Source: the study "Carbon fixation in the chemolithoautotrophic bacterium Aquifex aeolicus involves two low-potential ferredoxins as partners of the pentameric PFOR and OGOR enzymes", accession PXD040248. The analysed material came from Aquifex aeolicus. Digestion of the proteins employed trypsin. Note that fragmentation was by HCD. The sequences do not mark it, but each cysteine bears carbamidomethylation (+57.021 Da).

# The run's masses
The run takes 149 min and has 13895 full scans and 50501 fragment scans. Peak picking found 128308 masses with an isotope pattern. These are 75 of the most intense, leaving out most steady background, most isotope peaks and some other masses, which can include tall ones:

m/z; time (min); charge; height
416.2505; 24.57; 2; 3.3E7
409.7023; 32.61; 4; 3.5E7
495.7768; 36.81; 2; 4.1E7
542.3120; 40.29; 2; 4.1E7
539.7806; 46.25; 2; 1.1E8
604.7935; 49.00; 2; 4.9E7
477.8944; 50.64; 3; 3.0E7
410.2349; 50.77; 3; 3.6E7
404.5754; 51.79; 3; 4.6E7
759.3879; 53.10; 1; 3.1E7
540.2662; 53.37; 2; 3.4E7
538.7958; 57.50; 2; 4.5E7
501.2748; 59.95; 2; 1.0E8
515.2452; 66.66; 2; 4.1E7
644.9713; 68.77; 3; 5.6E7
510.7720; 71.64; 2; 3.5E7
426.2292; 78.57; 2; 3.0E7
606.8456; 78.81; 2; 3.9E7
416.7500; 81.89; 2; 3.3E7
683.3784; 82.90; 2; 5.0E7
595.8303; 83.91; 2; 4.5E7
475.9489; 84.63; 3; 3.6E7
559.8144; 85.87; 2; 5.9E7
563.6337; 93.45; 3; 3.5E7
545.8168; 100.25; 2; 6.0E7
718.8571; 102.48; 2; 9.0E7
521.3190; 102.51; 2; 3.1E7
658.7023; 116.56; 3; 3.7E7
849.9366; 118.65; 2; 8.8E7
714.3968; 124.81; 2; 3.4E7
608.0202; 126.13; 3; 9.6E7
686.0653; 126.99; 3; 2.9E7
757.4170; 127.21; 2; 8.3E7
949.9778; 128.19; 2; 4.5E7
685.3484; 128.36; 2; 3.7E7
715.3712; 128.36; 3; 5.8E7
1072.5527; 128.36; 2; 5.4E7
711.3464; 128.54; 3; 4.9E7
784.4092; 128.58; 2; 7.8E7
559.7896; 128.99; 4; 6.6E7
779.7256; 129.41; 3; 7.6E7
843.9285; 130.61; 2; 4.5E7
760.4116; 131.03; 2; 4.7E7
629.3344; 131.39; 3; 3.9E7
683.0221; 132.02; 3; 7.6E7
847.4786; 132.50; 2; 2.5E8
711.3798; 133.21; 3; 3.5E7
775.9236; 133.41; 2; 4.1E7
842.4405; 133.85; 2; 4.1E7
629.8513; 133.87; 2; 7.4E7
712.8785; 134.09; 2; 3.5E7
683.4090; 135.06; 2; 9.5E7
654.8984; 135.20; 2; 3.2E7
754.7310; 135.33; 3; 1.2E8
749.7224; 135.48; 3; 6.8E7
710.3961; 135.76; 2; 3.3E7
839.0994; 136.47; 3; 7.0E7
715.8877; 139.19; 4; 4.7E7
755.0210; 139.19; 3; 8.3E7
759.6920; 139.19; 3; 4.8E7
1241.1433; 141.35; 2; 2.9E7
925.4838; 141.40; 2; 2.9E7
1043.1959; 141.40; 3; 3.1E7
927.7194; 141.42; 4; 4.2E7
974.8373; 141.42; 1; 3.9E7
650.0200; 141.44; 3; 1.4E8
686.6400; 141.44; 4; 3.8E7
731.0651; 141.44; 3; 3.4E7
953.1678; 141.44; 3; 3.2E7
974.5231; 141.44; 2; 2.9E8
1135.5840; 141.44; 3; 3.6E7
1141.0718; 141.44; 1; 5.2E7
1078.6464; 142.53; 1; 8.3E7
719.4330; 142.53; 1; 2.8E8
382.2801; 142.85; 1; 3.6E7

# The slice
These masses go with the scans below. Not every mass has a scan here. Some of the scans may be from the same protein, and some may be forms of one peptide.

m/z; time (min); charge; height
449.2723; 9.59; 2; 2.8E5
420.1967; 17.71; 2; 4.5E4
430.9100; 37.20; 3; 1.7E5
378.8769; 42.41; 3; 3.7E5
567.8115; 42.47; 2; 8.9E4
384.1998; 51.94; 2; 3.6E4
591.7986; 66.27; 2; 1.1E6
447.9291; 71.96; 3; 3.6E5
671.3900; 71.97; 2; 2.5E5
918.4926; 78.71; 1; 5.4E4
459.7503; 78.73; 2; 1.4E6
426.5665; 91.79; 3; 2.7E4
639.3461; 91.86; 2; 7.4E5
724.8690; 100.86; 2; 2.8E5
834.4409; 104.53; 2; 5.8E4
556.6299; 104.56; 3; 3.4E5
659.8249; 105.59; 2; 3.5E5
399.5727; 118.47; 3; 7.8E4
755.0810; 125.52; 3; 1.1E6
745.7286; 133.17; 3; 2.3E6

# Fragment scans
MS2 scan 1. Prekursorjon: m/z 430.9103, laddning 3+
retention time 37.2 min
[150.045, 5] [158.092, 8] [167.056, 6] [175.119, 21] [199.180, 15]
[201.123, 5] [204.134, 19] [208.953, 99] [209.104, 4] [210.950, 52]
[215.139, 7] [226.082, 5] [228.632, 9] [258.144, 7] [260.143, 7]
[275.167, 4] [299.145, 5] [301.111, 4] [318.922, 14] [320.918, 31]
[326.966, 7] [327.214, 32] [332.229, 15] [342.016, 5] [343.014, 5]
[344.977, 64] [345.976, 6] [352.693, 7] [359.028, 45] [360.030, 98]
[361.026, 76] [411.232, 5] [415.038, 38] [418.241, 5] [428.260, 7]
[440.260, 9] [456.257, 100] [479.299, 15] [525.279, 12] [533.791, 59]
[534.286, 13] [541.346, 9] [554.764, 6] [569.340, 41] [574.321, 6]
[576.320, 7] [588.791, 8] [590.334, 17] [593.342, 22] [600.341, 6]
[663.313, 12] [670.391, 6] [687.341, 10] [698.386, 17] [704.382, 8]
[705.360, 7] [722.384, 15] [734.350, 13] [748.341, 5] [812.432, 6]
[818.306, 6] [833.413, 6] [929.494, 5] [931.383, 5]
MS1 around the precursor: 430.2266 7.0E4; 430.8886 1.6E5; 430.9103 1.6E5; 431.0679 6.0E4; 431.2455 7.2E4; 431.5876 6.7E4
Putative peptide: RVAELENFKGK, near certain, 99%
Peak assignments:
- 456.257: b4
- 569.340: b5
- 327.214: b3
- 593.342: y5
- 204.134: y2
- 698.386: b6
- 332.229: y3
- 722.384: y6
- 479.299: y4
- 541.346: a5
- 228.632: b4++
- 576.320: y5-NH3
- 352.693: y6-H2O++
- 428.260: a4
- 705.360: y6-NH3
- 670.391: a6
- 812.432: b7
- 418.241: y7++

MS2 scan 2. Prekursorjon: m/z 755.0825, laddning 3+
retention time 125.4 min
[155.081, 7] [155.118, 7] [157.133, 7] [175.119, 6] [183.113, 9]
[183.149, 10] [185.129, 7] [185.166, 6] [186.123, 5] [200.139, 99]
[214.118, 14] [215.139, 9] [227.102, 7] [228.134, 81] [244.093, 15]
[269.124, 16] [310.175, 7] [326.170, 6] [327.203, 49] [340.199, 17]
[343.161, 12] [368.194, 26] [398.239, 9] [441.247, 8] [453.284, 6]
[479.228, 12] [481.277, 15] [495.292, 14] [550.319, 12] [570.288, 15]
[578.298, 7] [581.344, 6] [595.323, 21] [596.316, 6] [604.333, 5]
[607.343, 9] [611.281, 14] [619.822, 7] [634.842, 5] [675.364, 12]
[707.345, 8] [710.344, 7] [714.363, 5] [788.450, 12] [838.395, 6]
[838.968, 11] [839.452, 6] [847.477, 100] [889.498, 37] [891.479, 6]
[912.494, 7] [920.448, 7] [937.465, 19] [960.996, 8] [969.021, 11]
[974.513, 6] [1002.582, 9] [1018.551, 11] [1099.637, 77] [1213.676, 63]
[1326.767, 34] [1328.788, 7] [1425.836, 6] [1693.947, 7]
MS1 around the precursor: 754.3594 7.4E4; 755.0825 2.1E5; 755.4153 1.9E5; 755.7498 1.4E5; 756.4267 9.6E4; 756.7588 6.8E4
Putative peptide: NLVNEPGNVINPITLAEEAKK, near certain, 99%
Peak assignments:
- 847.477: y16++
- 200.139: a2
- 228.134: b2
- 1099.637: y10
- 1213.676: y11
- 327.203: b3
- 889.498: y8
- 1326.767: y12
- 368.194: int(PGNV)
- 595.323: int(PGNVIN)
- 937.465: b9
- 269.124: int(PGN)
- 570.288: b5
- 244.093: int(NE)
- 481.277: int(PGNVI)
- 214.118: int(VN)
- 675.364: y6
- 343.161: int(VNE)
- 550.319: y10++
- 788.450: y7
- 838.968: y16-NH3++
- 969.021: y18++
- 1018.551: y19++
- 607.343: y11++
- 215.139: int(IT)
- 1002.582: y9
- 441.247: b4
- 155.081: int(PG)
- 157.133: int(LA-CO)
- 185.129: int(LA)
- 1693.947: y16
- 310.175: b3-NH3
- 920.448: b9-NH3
- 227.102: int(EP)
- 1425.836: y13
- 186.123: int(VN-CO)
- 604.333: y5

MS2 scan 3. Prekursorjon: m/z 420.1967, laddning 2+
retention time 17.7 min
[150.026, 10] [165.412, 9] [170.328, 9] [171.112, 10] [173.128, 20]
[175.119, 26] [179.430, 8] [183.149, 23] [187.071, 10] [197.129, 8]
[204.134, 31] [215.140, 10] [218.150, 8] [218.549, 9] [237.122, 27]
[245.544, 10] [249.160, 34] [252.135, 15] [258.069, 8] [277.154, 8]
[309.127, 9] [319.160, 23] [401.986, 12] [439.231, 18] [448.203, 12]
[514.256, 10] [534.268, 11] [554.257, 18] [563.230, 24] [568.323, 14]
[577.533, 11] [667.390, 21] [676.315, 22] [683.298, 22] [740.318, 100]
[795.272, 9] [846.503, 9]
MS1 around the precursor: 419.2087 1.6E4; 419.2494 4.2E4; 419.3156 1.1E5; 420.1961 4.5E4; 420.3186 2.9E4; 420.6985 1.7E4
Putative peptide: VGEDTYR, near certain, 99%
Peak assignments:
- 740.318: y6
- 175.119: y1
- 683.298: y5
- 554.257: y4
- 439.231: y3

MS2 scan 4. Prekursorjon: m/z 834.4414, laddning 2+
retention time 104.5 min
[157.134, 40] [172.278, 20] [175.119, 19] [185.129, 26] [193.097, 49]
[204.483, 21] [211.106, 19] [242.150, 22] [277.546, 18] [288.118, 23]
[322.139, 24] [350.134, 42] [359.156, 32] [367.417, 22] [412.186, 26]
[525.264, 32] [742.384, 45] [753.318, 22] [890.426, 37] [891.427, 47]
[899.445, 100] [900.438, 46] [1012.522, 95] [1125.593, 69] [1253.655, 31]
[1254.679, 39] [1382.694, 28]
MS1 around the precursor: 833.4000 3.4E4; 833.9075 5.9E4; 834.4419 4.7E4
Putative peptide: AITEGAILGNYRFDK, very likely, 90%
Peak assignments:
- 899.445: y7
- 1012.522: y8
- 1125.593: y9
- 742.384: y13++
- 157.134: a2
- 359.156: int(TEGA)
- 525.264: b6-H2O
- 1253.655: y11
- 1382.694: y12
- 185.129: b2
- 288.118: int(TEG)
- 242.150: int(GAI)

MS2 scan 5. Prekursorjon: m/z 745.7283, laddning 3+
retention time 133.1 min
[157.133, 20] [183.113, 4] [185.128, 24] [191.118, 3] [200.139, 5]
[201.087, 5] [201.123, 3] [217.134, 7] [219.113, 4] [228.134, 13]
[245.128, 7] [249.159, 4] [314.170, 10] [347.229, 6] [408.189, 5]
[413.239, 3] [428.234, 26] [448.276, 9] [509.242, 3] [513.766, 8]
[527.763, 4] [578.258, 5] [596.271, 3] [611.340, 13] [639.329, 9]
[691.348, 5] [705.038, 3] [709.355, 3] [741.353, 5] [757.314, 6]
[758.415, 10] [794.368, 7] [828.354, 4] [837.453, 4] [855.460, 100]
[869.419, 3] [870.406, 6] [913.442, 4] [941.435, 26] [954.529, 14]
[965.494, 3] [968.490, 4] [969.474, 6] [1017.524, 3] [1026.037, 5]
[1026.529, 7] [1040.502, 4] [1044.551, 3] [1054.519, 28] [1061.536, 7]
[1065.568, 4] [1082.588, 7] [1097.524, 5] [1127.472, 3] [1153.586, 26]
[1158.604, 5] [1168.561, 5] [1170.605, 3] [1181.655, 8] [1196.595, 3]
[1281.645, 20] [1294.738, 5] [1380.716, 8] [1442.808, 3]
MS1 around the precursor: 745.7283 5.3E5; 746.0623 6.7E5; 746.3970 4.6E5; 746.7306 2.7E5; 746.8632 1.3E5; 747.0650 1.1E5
Putative peptide: LAEVEDHFIVQVPFYTSLK, near certain, 99%
Peak assignments:
- 855.460: y7
- 1054.519: b9
- 941.435: b8
- 428.234: y7++
- 1153.586: b10
- 185.128: b2
- 157.133: a2
- 1281.645: b11
- 954.529: y8
- 228.134: int(VQ)
- 611.340: y5
- 314.170: b3
- 448.276: y4
- 1181.655: y10
- 1380.716: b12
- 1026.529: a9
- 245.128: int(PF)
- 1082.588: y9
- 1061.536: y18++
- 217.134: int(PF-CO)
- 794.368: b7
- 347.229: y3
- 1294.738: y11
- 200.139: int(VQ-CO)
- 201.087: int(AE)
- 408.189: int(PFY)
- 183.113: int(SL-H2O)
- 913.442: a8
- 1065.568: y9-NH3
- 527.763: b9++
- 837.453: y7-H2O
- 201.123: int(SL)
- 596.271: int(PFYTS)
- 413.239: b4
- 709.355: int(PFYTSL)
- 509.242: int(PFYT)

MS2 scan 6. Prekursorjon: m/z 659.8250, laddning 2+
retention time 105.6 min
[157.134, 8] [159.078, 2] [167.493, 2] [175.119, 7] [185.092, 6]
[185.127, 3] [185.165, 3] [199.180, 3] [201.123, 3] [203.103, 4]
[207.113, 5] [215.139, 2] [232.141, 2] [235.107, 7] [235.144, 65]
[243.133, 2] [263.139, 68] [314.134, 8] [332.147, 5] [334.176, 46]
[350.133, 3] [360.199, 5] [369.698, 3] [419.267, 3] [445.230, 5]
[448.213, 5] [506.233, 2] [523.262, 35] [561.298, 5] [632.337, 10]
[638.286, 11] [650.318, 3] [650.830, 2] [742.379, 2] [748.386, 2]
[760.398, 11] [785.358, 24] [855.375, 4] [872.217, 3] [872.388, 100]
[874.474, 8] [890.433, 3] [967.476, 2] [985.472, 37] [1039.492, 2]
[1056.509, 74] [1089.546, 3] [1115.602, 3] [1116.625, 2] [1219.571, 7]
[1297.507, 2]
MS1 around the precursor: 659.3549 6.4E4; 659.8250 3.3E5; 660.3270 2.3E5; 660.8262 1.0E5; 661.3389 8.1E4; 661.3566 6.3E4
Putative peptide: VYAISFDYGQR, near certain, 99%
Peak assignments:
- 872.388: y7
- 1056.509: y9
- 263.139: b2
- 235.144: a2
- 334.176: b3
- 985.472: y8
- 523.262: y4
- 785.358: y6
- 638.286: y5
- 157.134: int(AI-CO)
- 175.119: y1
- 1219.571: y10
- 235.107: int(YA)
- 207.113: int(YA-CO)
- 360.199: y3
- 185.127: int(AI)
- 350.133: int(SFD)
- 201.123: int(IS)
- 506.233: y4-NH3
- 1039.492: y9-NH3

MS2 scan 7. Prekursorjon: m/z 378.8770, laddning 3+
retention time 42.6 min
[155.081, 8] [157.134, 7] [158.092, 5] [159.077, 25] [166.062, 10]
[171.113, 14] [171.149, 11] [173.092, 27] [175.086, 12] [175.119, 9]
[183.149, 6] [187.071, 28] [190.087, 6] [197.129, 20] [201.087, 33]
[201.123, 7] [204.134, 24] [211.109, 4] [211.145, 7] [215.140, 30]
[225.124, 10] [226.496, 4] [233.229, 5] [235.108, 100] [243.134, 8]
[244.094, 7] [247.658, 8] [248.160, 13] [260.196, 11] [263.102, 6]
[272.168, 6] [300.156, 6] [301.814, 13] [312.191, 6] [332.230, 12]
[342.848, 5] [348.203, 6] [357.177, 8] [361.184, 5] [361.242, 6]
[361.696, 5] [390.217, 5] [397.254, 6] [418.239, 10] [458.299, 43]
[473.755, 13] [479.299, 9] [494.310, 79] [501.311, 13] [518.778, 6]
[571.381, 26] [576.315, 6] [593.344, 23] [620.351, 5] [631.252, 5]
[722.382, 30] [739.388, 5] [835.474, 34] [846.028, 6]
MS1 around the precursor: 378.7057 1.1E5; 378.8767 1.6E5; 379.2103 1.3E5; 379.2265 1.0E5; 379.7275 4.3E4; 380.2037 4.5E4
Against scan 1, this peptide measures about 156.10 Da lighter. Recurring here: scan 1's y2, y3, y4, y5, y6 and y7++. Moved by the same mass: scan 1's b3 to 171.113 (b2 here), b4 to 300.156 (b3 here).
Putative peptide: VAELENFKGK, near certain, 99%
Peak assignments:
- 835.474: y7
- 722.382: y6
- 204.134: y2
- 593.344: y5
- 171.113: b2
- 473.755: y8-H2O++
- 332.230: y3
- 418.239: y7++
- 479.299: y4
- 357.177: int(LEN)
- 576.315: y5-NH3
- 300.156: b3
- 361.696: y6++
- 390.217: int(NFK)

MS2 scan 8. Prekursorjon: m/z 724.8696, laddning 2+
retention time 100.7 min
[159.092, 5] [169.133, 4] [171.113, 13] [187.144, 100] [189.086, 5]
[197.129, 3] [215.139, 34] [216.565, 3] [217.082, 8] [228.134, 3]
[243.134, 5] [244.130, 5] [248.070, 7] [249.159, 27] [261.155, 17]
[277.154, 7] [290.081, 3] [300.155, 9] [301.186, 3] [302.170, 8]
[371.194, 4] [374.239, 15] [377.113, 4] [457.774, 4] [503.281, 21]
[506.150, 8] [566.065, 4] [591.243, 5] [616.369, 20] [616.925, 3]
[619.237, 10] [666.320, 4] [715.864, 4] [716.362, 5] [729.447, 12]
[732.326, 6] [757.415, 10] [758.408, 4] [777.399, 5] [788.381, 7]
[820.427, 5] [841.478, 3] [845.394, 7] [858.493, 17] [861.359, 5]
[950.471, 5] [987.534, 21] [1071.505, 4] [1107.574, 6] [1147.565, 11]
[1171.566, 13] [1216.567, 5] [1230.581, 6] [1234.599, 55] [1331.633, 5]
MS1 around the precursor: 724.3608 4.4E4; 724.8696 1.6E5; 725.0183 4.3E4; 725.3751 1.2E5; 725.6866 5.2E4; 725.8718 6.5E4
Putative peptide: TLSCEEILEINK, near certain, 99%
Peak assignments:
- 187.144: a2
- 1234.599: y10
- 215.139: b2
- 987.534: y8
- 503.281: y4
- 616.369: y5
- 261.155: y2
- 858.493: y7
- 374.239: y3
- 729.447: y6
- 1147.565: y9
- 302.170: b3
- 248.070: int(SC)
- 244.130: y2-NH3
- 243.134: int(EI)
- 716.362: parent-H2O++ isotope
- 591.243: b5
- 715.864: parent-H2O++
- 377.113: int(SCE)
- 197.129: b2-H2O
- 228.134: int(IN)
- 290.081: int(CE)

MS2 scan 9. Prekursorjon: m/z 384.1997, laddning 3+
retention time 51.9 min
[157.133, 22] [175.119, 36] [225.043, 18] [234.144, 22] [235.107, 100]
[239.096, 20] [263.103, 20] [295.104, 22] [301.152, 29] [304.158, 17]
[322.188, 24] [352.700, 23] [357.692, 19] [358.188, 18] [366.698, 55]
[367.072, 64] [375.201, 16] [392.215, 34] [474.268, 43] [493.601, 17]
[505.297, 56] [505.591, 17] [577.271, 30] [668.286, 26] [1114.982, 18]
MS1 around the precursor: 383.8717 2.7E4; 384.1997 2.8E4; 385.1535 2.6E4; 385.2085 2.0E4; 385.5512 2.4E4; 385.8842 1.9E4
Putative peptide: unassigned

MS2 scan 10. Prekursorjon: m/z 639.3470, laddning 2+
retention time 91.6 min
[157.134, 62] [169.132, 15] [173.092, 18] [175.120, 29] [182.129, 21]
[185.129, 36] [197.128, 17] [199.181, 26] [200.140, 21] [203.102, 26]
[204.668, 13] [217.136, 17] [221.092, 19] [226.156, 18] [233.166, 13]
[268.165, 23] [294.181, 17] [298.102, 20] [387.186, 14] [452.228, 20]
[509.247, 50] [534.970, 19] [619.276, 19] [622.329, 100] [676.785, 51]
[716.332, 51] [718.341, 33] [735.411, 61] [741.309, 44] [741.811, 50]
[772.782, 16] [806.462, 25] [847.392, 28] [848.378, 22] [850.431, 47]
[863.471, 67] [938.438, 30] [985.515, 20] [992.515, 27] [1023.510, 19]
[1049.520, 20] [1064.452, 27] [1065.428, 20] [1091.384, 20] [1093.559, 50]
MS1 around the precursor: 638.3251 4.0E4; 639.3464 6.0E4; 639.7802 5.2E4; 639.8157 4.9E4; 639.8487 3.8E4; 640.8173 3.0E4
Compared with scan 4, the neutral mass is about 390.19 Da lighter. The peaks in common include scan 4's b2. Shifted by that mass: that scan's y7 to 509.247 (y4 here), y8 to 622.329 (y5 here), y9 to 735.411 (y6 here), y11 to 863.471 (y8 here), y12 to 992.515 (y9 here).
Putative peptide: AITEGAILGNYR, near certain, 99%
Peak assignments:
- 622.329: y5
- 863.471: y8
- 157.134: a2
- 735.411: y6
- 1093.559: y10
- 509.247: y4
- 185.129: b2
- 175.120: y1
- 992.515: y9
- 806.462: y7
- 268.165: b3-H2O
- 452.228: y3

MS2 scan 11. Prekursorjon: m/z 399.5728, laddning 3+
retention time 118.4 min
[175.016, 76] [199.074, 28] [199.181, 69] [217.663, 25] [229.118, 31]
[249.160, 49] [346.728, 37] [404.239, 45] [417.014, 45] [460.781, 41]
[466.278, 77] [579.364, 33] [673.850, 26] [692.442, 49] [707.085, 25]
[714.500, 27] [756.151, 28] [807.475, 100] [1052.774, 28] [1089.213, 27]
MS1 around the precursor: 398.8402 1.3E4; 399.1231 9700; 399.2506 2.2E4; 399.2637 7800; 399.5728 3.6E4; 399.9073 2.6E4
Putative peptide: YLLDLIYKR, near certain, 99%
Peak assignments:
- 807.475: y6
- 466.278: y3
- 692.442: y5
- 249.160: a2
- 404.239: y6++
- 460.781: y7++
- 346.728: y5++
- 579.364: y4
- 229.118: int(LD)

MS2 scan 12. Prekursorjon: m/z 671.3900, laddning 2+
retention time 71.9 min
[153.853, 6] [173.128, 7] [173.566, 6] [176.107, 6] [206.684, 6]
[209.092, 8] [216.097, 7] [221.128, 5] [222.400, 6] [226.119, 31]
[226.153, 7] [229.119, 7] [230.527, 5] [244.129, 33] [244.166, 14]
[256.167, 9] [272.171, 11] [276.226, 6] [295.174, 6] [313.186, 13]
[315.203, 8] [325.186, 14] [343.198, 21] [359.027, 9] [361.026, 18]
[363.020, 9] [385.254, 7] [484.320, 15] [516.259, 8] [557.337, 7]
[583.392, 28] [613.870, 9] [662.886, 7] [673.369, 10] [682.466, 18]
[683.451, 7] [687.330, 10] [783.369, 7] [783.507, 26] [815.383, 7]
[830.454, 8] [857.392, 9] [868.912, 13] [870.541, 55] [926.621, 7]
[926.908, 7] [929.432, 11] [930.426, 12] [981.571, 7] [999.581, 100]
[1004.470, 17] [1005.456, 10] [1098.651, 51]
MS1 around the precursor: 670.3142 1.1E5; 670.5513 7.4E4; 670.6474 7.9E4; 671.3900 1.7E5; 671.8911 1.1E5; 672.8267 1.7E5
Putative peptide: DKVESTVVVIPR, near certain, 99%
Peak assignments:
- 999.581: y9
- 870.541: y8
- 1098.651: y10
- 244.129: b2
- 226.119: b2-H2O
- 583.392: y5
- 783.507: y7
- 343.198: b3
- 682.466: y6
- 484.320: y4
- 325.186: b3-H2O
- 272.171: y2
- 613.870: y11++
- 315.203: a3
- 229.119: int(VE)
- 981.571: y9-H2O
- 385.254: y3

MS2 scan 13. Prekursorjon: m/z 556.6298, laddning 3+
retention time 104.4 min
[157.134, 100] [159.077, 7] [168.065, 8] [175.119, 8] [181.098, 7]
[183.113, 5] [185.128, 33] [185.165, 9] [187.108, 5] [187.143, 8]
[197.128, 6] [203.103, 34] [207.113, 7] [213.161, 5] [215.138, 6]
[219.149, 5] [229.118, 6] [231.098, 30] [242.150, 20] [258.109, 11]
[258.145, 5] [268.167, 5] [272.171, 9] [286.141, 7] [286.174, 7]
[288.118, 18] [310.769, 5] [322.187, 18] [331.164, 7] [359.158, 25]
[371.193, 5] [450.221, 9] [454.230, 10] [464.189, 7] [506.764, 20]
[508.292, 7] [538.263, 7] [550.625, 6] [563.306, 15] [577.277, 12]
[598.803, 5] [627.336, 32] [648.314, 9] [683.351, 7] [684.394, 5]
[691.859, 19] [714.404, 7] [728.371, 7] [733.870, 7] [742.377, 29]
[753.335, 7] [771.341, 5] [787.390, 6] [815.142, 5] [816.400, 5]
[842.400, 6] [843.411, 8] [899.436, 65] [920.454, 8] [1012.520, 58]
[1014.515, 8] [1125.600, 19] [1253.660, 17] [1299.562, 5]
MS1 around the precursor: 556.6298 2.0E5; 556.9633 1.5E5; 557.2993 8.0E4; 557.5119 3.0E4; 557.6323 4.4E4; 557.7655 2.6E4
Same neutral mass as scan 4, at another charge and at about the same time. Recurring here: that scan's b2, y7, y8, y9, y11 and y13++.
Putative peptide: AITEGAILGNYRFDK, near certain, 99%
Peak assignments:
- 157.134: a2
- 899.436: y7
- 1012.520: y8
- 203.103: int(TE-CO)
- 185.128: b2
- 627.336: y11++
- 231.098: int(TE)
- 742.377: y13++
- 359.158: int(TEGA)
- 242.150: int(GAI)
- 506.764: y8++
- 691.859: y12++
- 1125.600: y9
- 288.118: int(TEG)
- 1253.660: y11
- 563.306: y9++
- 258.109: int(EGA)
- 454.230: b5-H2O
- 450.221: y7++
- 187.143: int(IT-CO)
- 728.371: y5
- 733.870: y13-NH3++
- 286.174: b3
- 197.128: int(IT-H2O)
- 215.138: int(IT)
- 550.625: parent-H2O+++
- 268.167: b3-H2O
- 371.193: int(EGAI)

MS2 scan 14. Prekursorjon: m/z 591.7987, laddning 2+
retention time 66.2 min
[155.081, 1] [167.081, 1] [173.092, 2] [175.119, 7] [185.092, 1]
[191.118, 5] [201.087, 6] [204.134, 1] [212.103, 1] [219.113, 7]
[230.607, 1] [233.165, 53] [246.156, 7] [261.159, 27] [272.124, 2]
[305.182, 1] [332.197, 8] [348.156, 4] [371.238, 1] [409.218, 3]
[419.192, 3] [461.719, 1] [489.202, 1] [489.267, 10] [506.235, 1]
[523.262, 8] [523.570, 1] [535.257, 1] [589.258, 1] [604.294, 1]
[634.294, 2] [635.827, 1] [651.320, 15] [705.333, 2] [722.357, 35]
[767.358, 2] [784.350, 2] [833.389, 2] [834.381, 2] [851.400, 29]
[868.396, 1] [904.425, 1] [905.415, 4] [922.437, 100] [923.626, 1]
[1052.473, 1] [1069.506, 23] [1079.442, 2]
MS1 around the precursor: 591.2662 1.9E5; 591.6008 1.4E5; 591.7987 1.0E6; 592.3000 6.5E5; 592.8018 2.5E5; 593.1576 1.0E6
Putative peptide: IFAEAQNYAR, near certain, 99%
Peak assignments:
- 922.437: y8
- 233.165: a2
- 722.357: y6
- 851.400: y7
- 261.159: b2
- 1069.506: y9
- 651.320: y5
- 523.262: y4
- 332.197: b3
- 246.156: y2
- 175.119: y1
- 219.113: int(FA)
- 201.087: int(AE)
- 191.118: int(FA-CO)
- 905.415: y8-NH3
- 348.156: int(FAE)
- 419.192: int(FAEA)
- 409.218: y3
- 173.092: int(AE-CO)
- 833.389: y7-H2O
- 634.294: y5-NH3
- 272.124: int(AEA)
- 705.333: y6-NH3
- 834.381: y7-NH3
- 904.425: y8-H2O
- 506.235: y4-NH3
- 461.719: y8++
- 535.257: y9++
- 1052.473: y9-NH3

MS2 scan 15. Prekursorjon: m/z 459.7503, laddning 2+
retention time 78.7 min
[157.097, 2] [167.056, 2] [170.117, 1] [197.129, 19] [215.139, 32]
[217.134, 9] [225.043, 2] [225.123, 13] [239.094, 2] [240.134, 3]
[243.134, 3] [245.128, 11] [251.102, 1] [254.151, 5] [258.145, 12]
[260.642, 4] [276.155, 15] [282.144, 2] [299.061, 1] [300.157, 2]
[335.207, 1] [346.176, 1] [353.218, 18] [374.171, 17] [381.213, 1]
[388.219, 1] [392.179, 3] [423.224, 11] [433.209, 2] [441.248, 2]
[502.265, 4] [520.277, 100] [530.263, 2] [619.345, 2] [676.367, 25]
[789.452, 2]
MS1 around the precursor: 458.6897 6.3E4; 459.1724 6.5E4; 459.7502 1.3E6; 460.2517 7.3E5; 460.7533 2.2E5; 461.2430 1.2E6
Putative peptide: ELGVPFEK, near certain, 99%
Peak assignments:
- 520.277: y4
- 215.139: a2
- 676.367: y6
- 197.129: int(VP)
- 374.171: int(PFE)
- 276.155: y2
- 225.123: b2-H2O
- 258.145: y2-H2O
- 245.128: int(PF)
- 423.224: y3
- 217.134: int(PF-CO)
- 254.151: int(GVP)
- 502.265: y4-H2O
- 260.642: y4++
- 243.134: b2
- 282.144: b3-H2O
- 300.157: b3
- 789.452: y7
- 157.097: int(GV)
- 619.345: y5
- 381.213: b4-H2O

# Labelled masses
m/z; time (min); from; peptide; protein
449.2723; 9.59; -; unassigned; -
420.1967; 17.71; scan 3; VGEDTYR; pepA
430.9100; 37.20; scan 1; RVAELENFKGK; pepA
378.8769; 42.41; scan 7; VAELENFKGK; pepA
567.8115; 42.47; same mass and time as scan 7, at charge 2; VAELENFKGK; pepA
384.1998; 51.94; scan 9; unassigned; -
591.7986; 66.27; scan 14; IFAEAQNYAR; pepA
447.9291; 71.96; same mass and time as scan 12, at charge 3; DKVESTVVVIPR; pepA
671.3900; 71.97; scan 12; DKVESTVVVIPR; pepA
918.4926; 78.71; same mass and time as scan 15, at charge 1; ELGVPFEK; queC
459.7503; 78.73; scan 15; ELGVPFEK; queC
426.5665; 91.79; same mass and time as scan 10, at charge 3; AITEGAILGNYR; pepA
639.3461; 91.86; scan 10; AITEGAILGNYR; pepA
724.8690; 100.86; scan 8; TLSCEEILEINK; ispA
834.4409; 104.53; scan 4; AITEGAILGNYRFDK; pepA
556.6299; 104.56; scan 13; AITEGAILGNYRFDK; pepA
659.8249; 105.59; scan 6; VYAISFDYGQR; queC
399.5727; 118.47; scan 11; YLLDLIYKR; ispA
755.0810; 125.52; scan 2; NLVNEPGNVINPITLAEEAKK; pepA
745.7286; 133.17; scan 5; LAEVEDHFIVQVPFYTSLK; queC

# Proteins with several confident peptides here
- Scans 1, 2, 3, 4, 7, 10, 12, 13 and 14: 8 peptides of Probable cytosol aminopeptidase (pepA, O67868). These scans cover residues 46-56, 84-90, 103-114, 125-139 and 169-199 of its 493 residues.
- Scans 5, 6 and 15: 3 peptides of 7-cyano-7-deazaguanine synthase (queC, O67003). These scans cover residues 31-41, 55-73 and 182-189 of its 218 residues.
- Scans 8 and 11: 2 peptides of Farnesyl diphosphate synthase (ispA, O66952). These scans cover residues 128-139 and 252-260 of its 262 residues.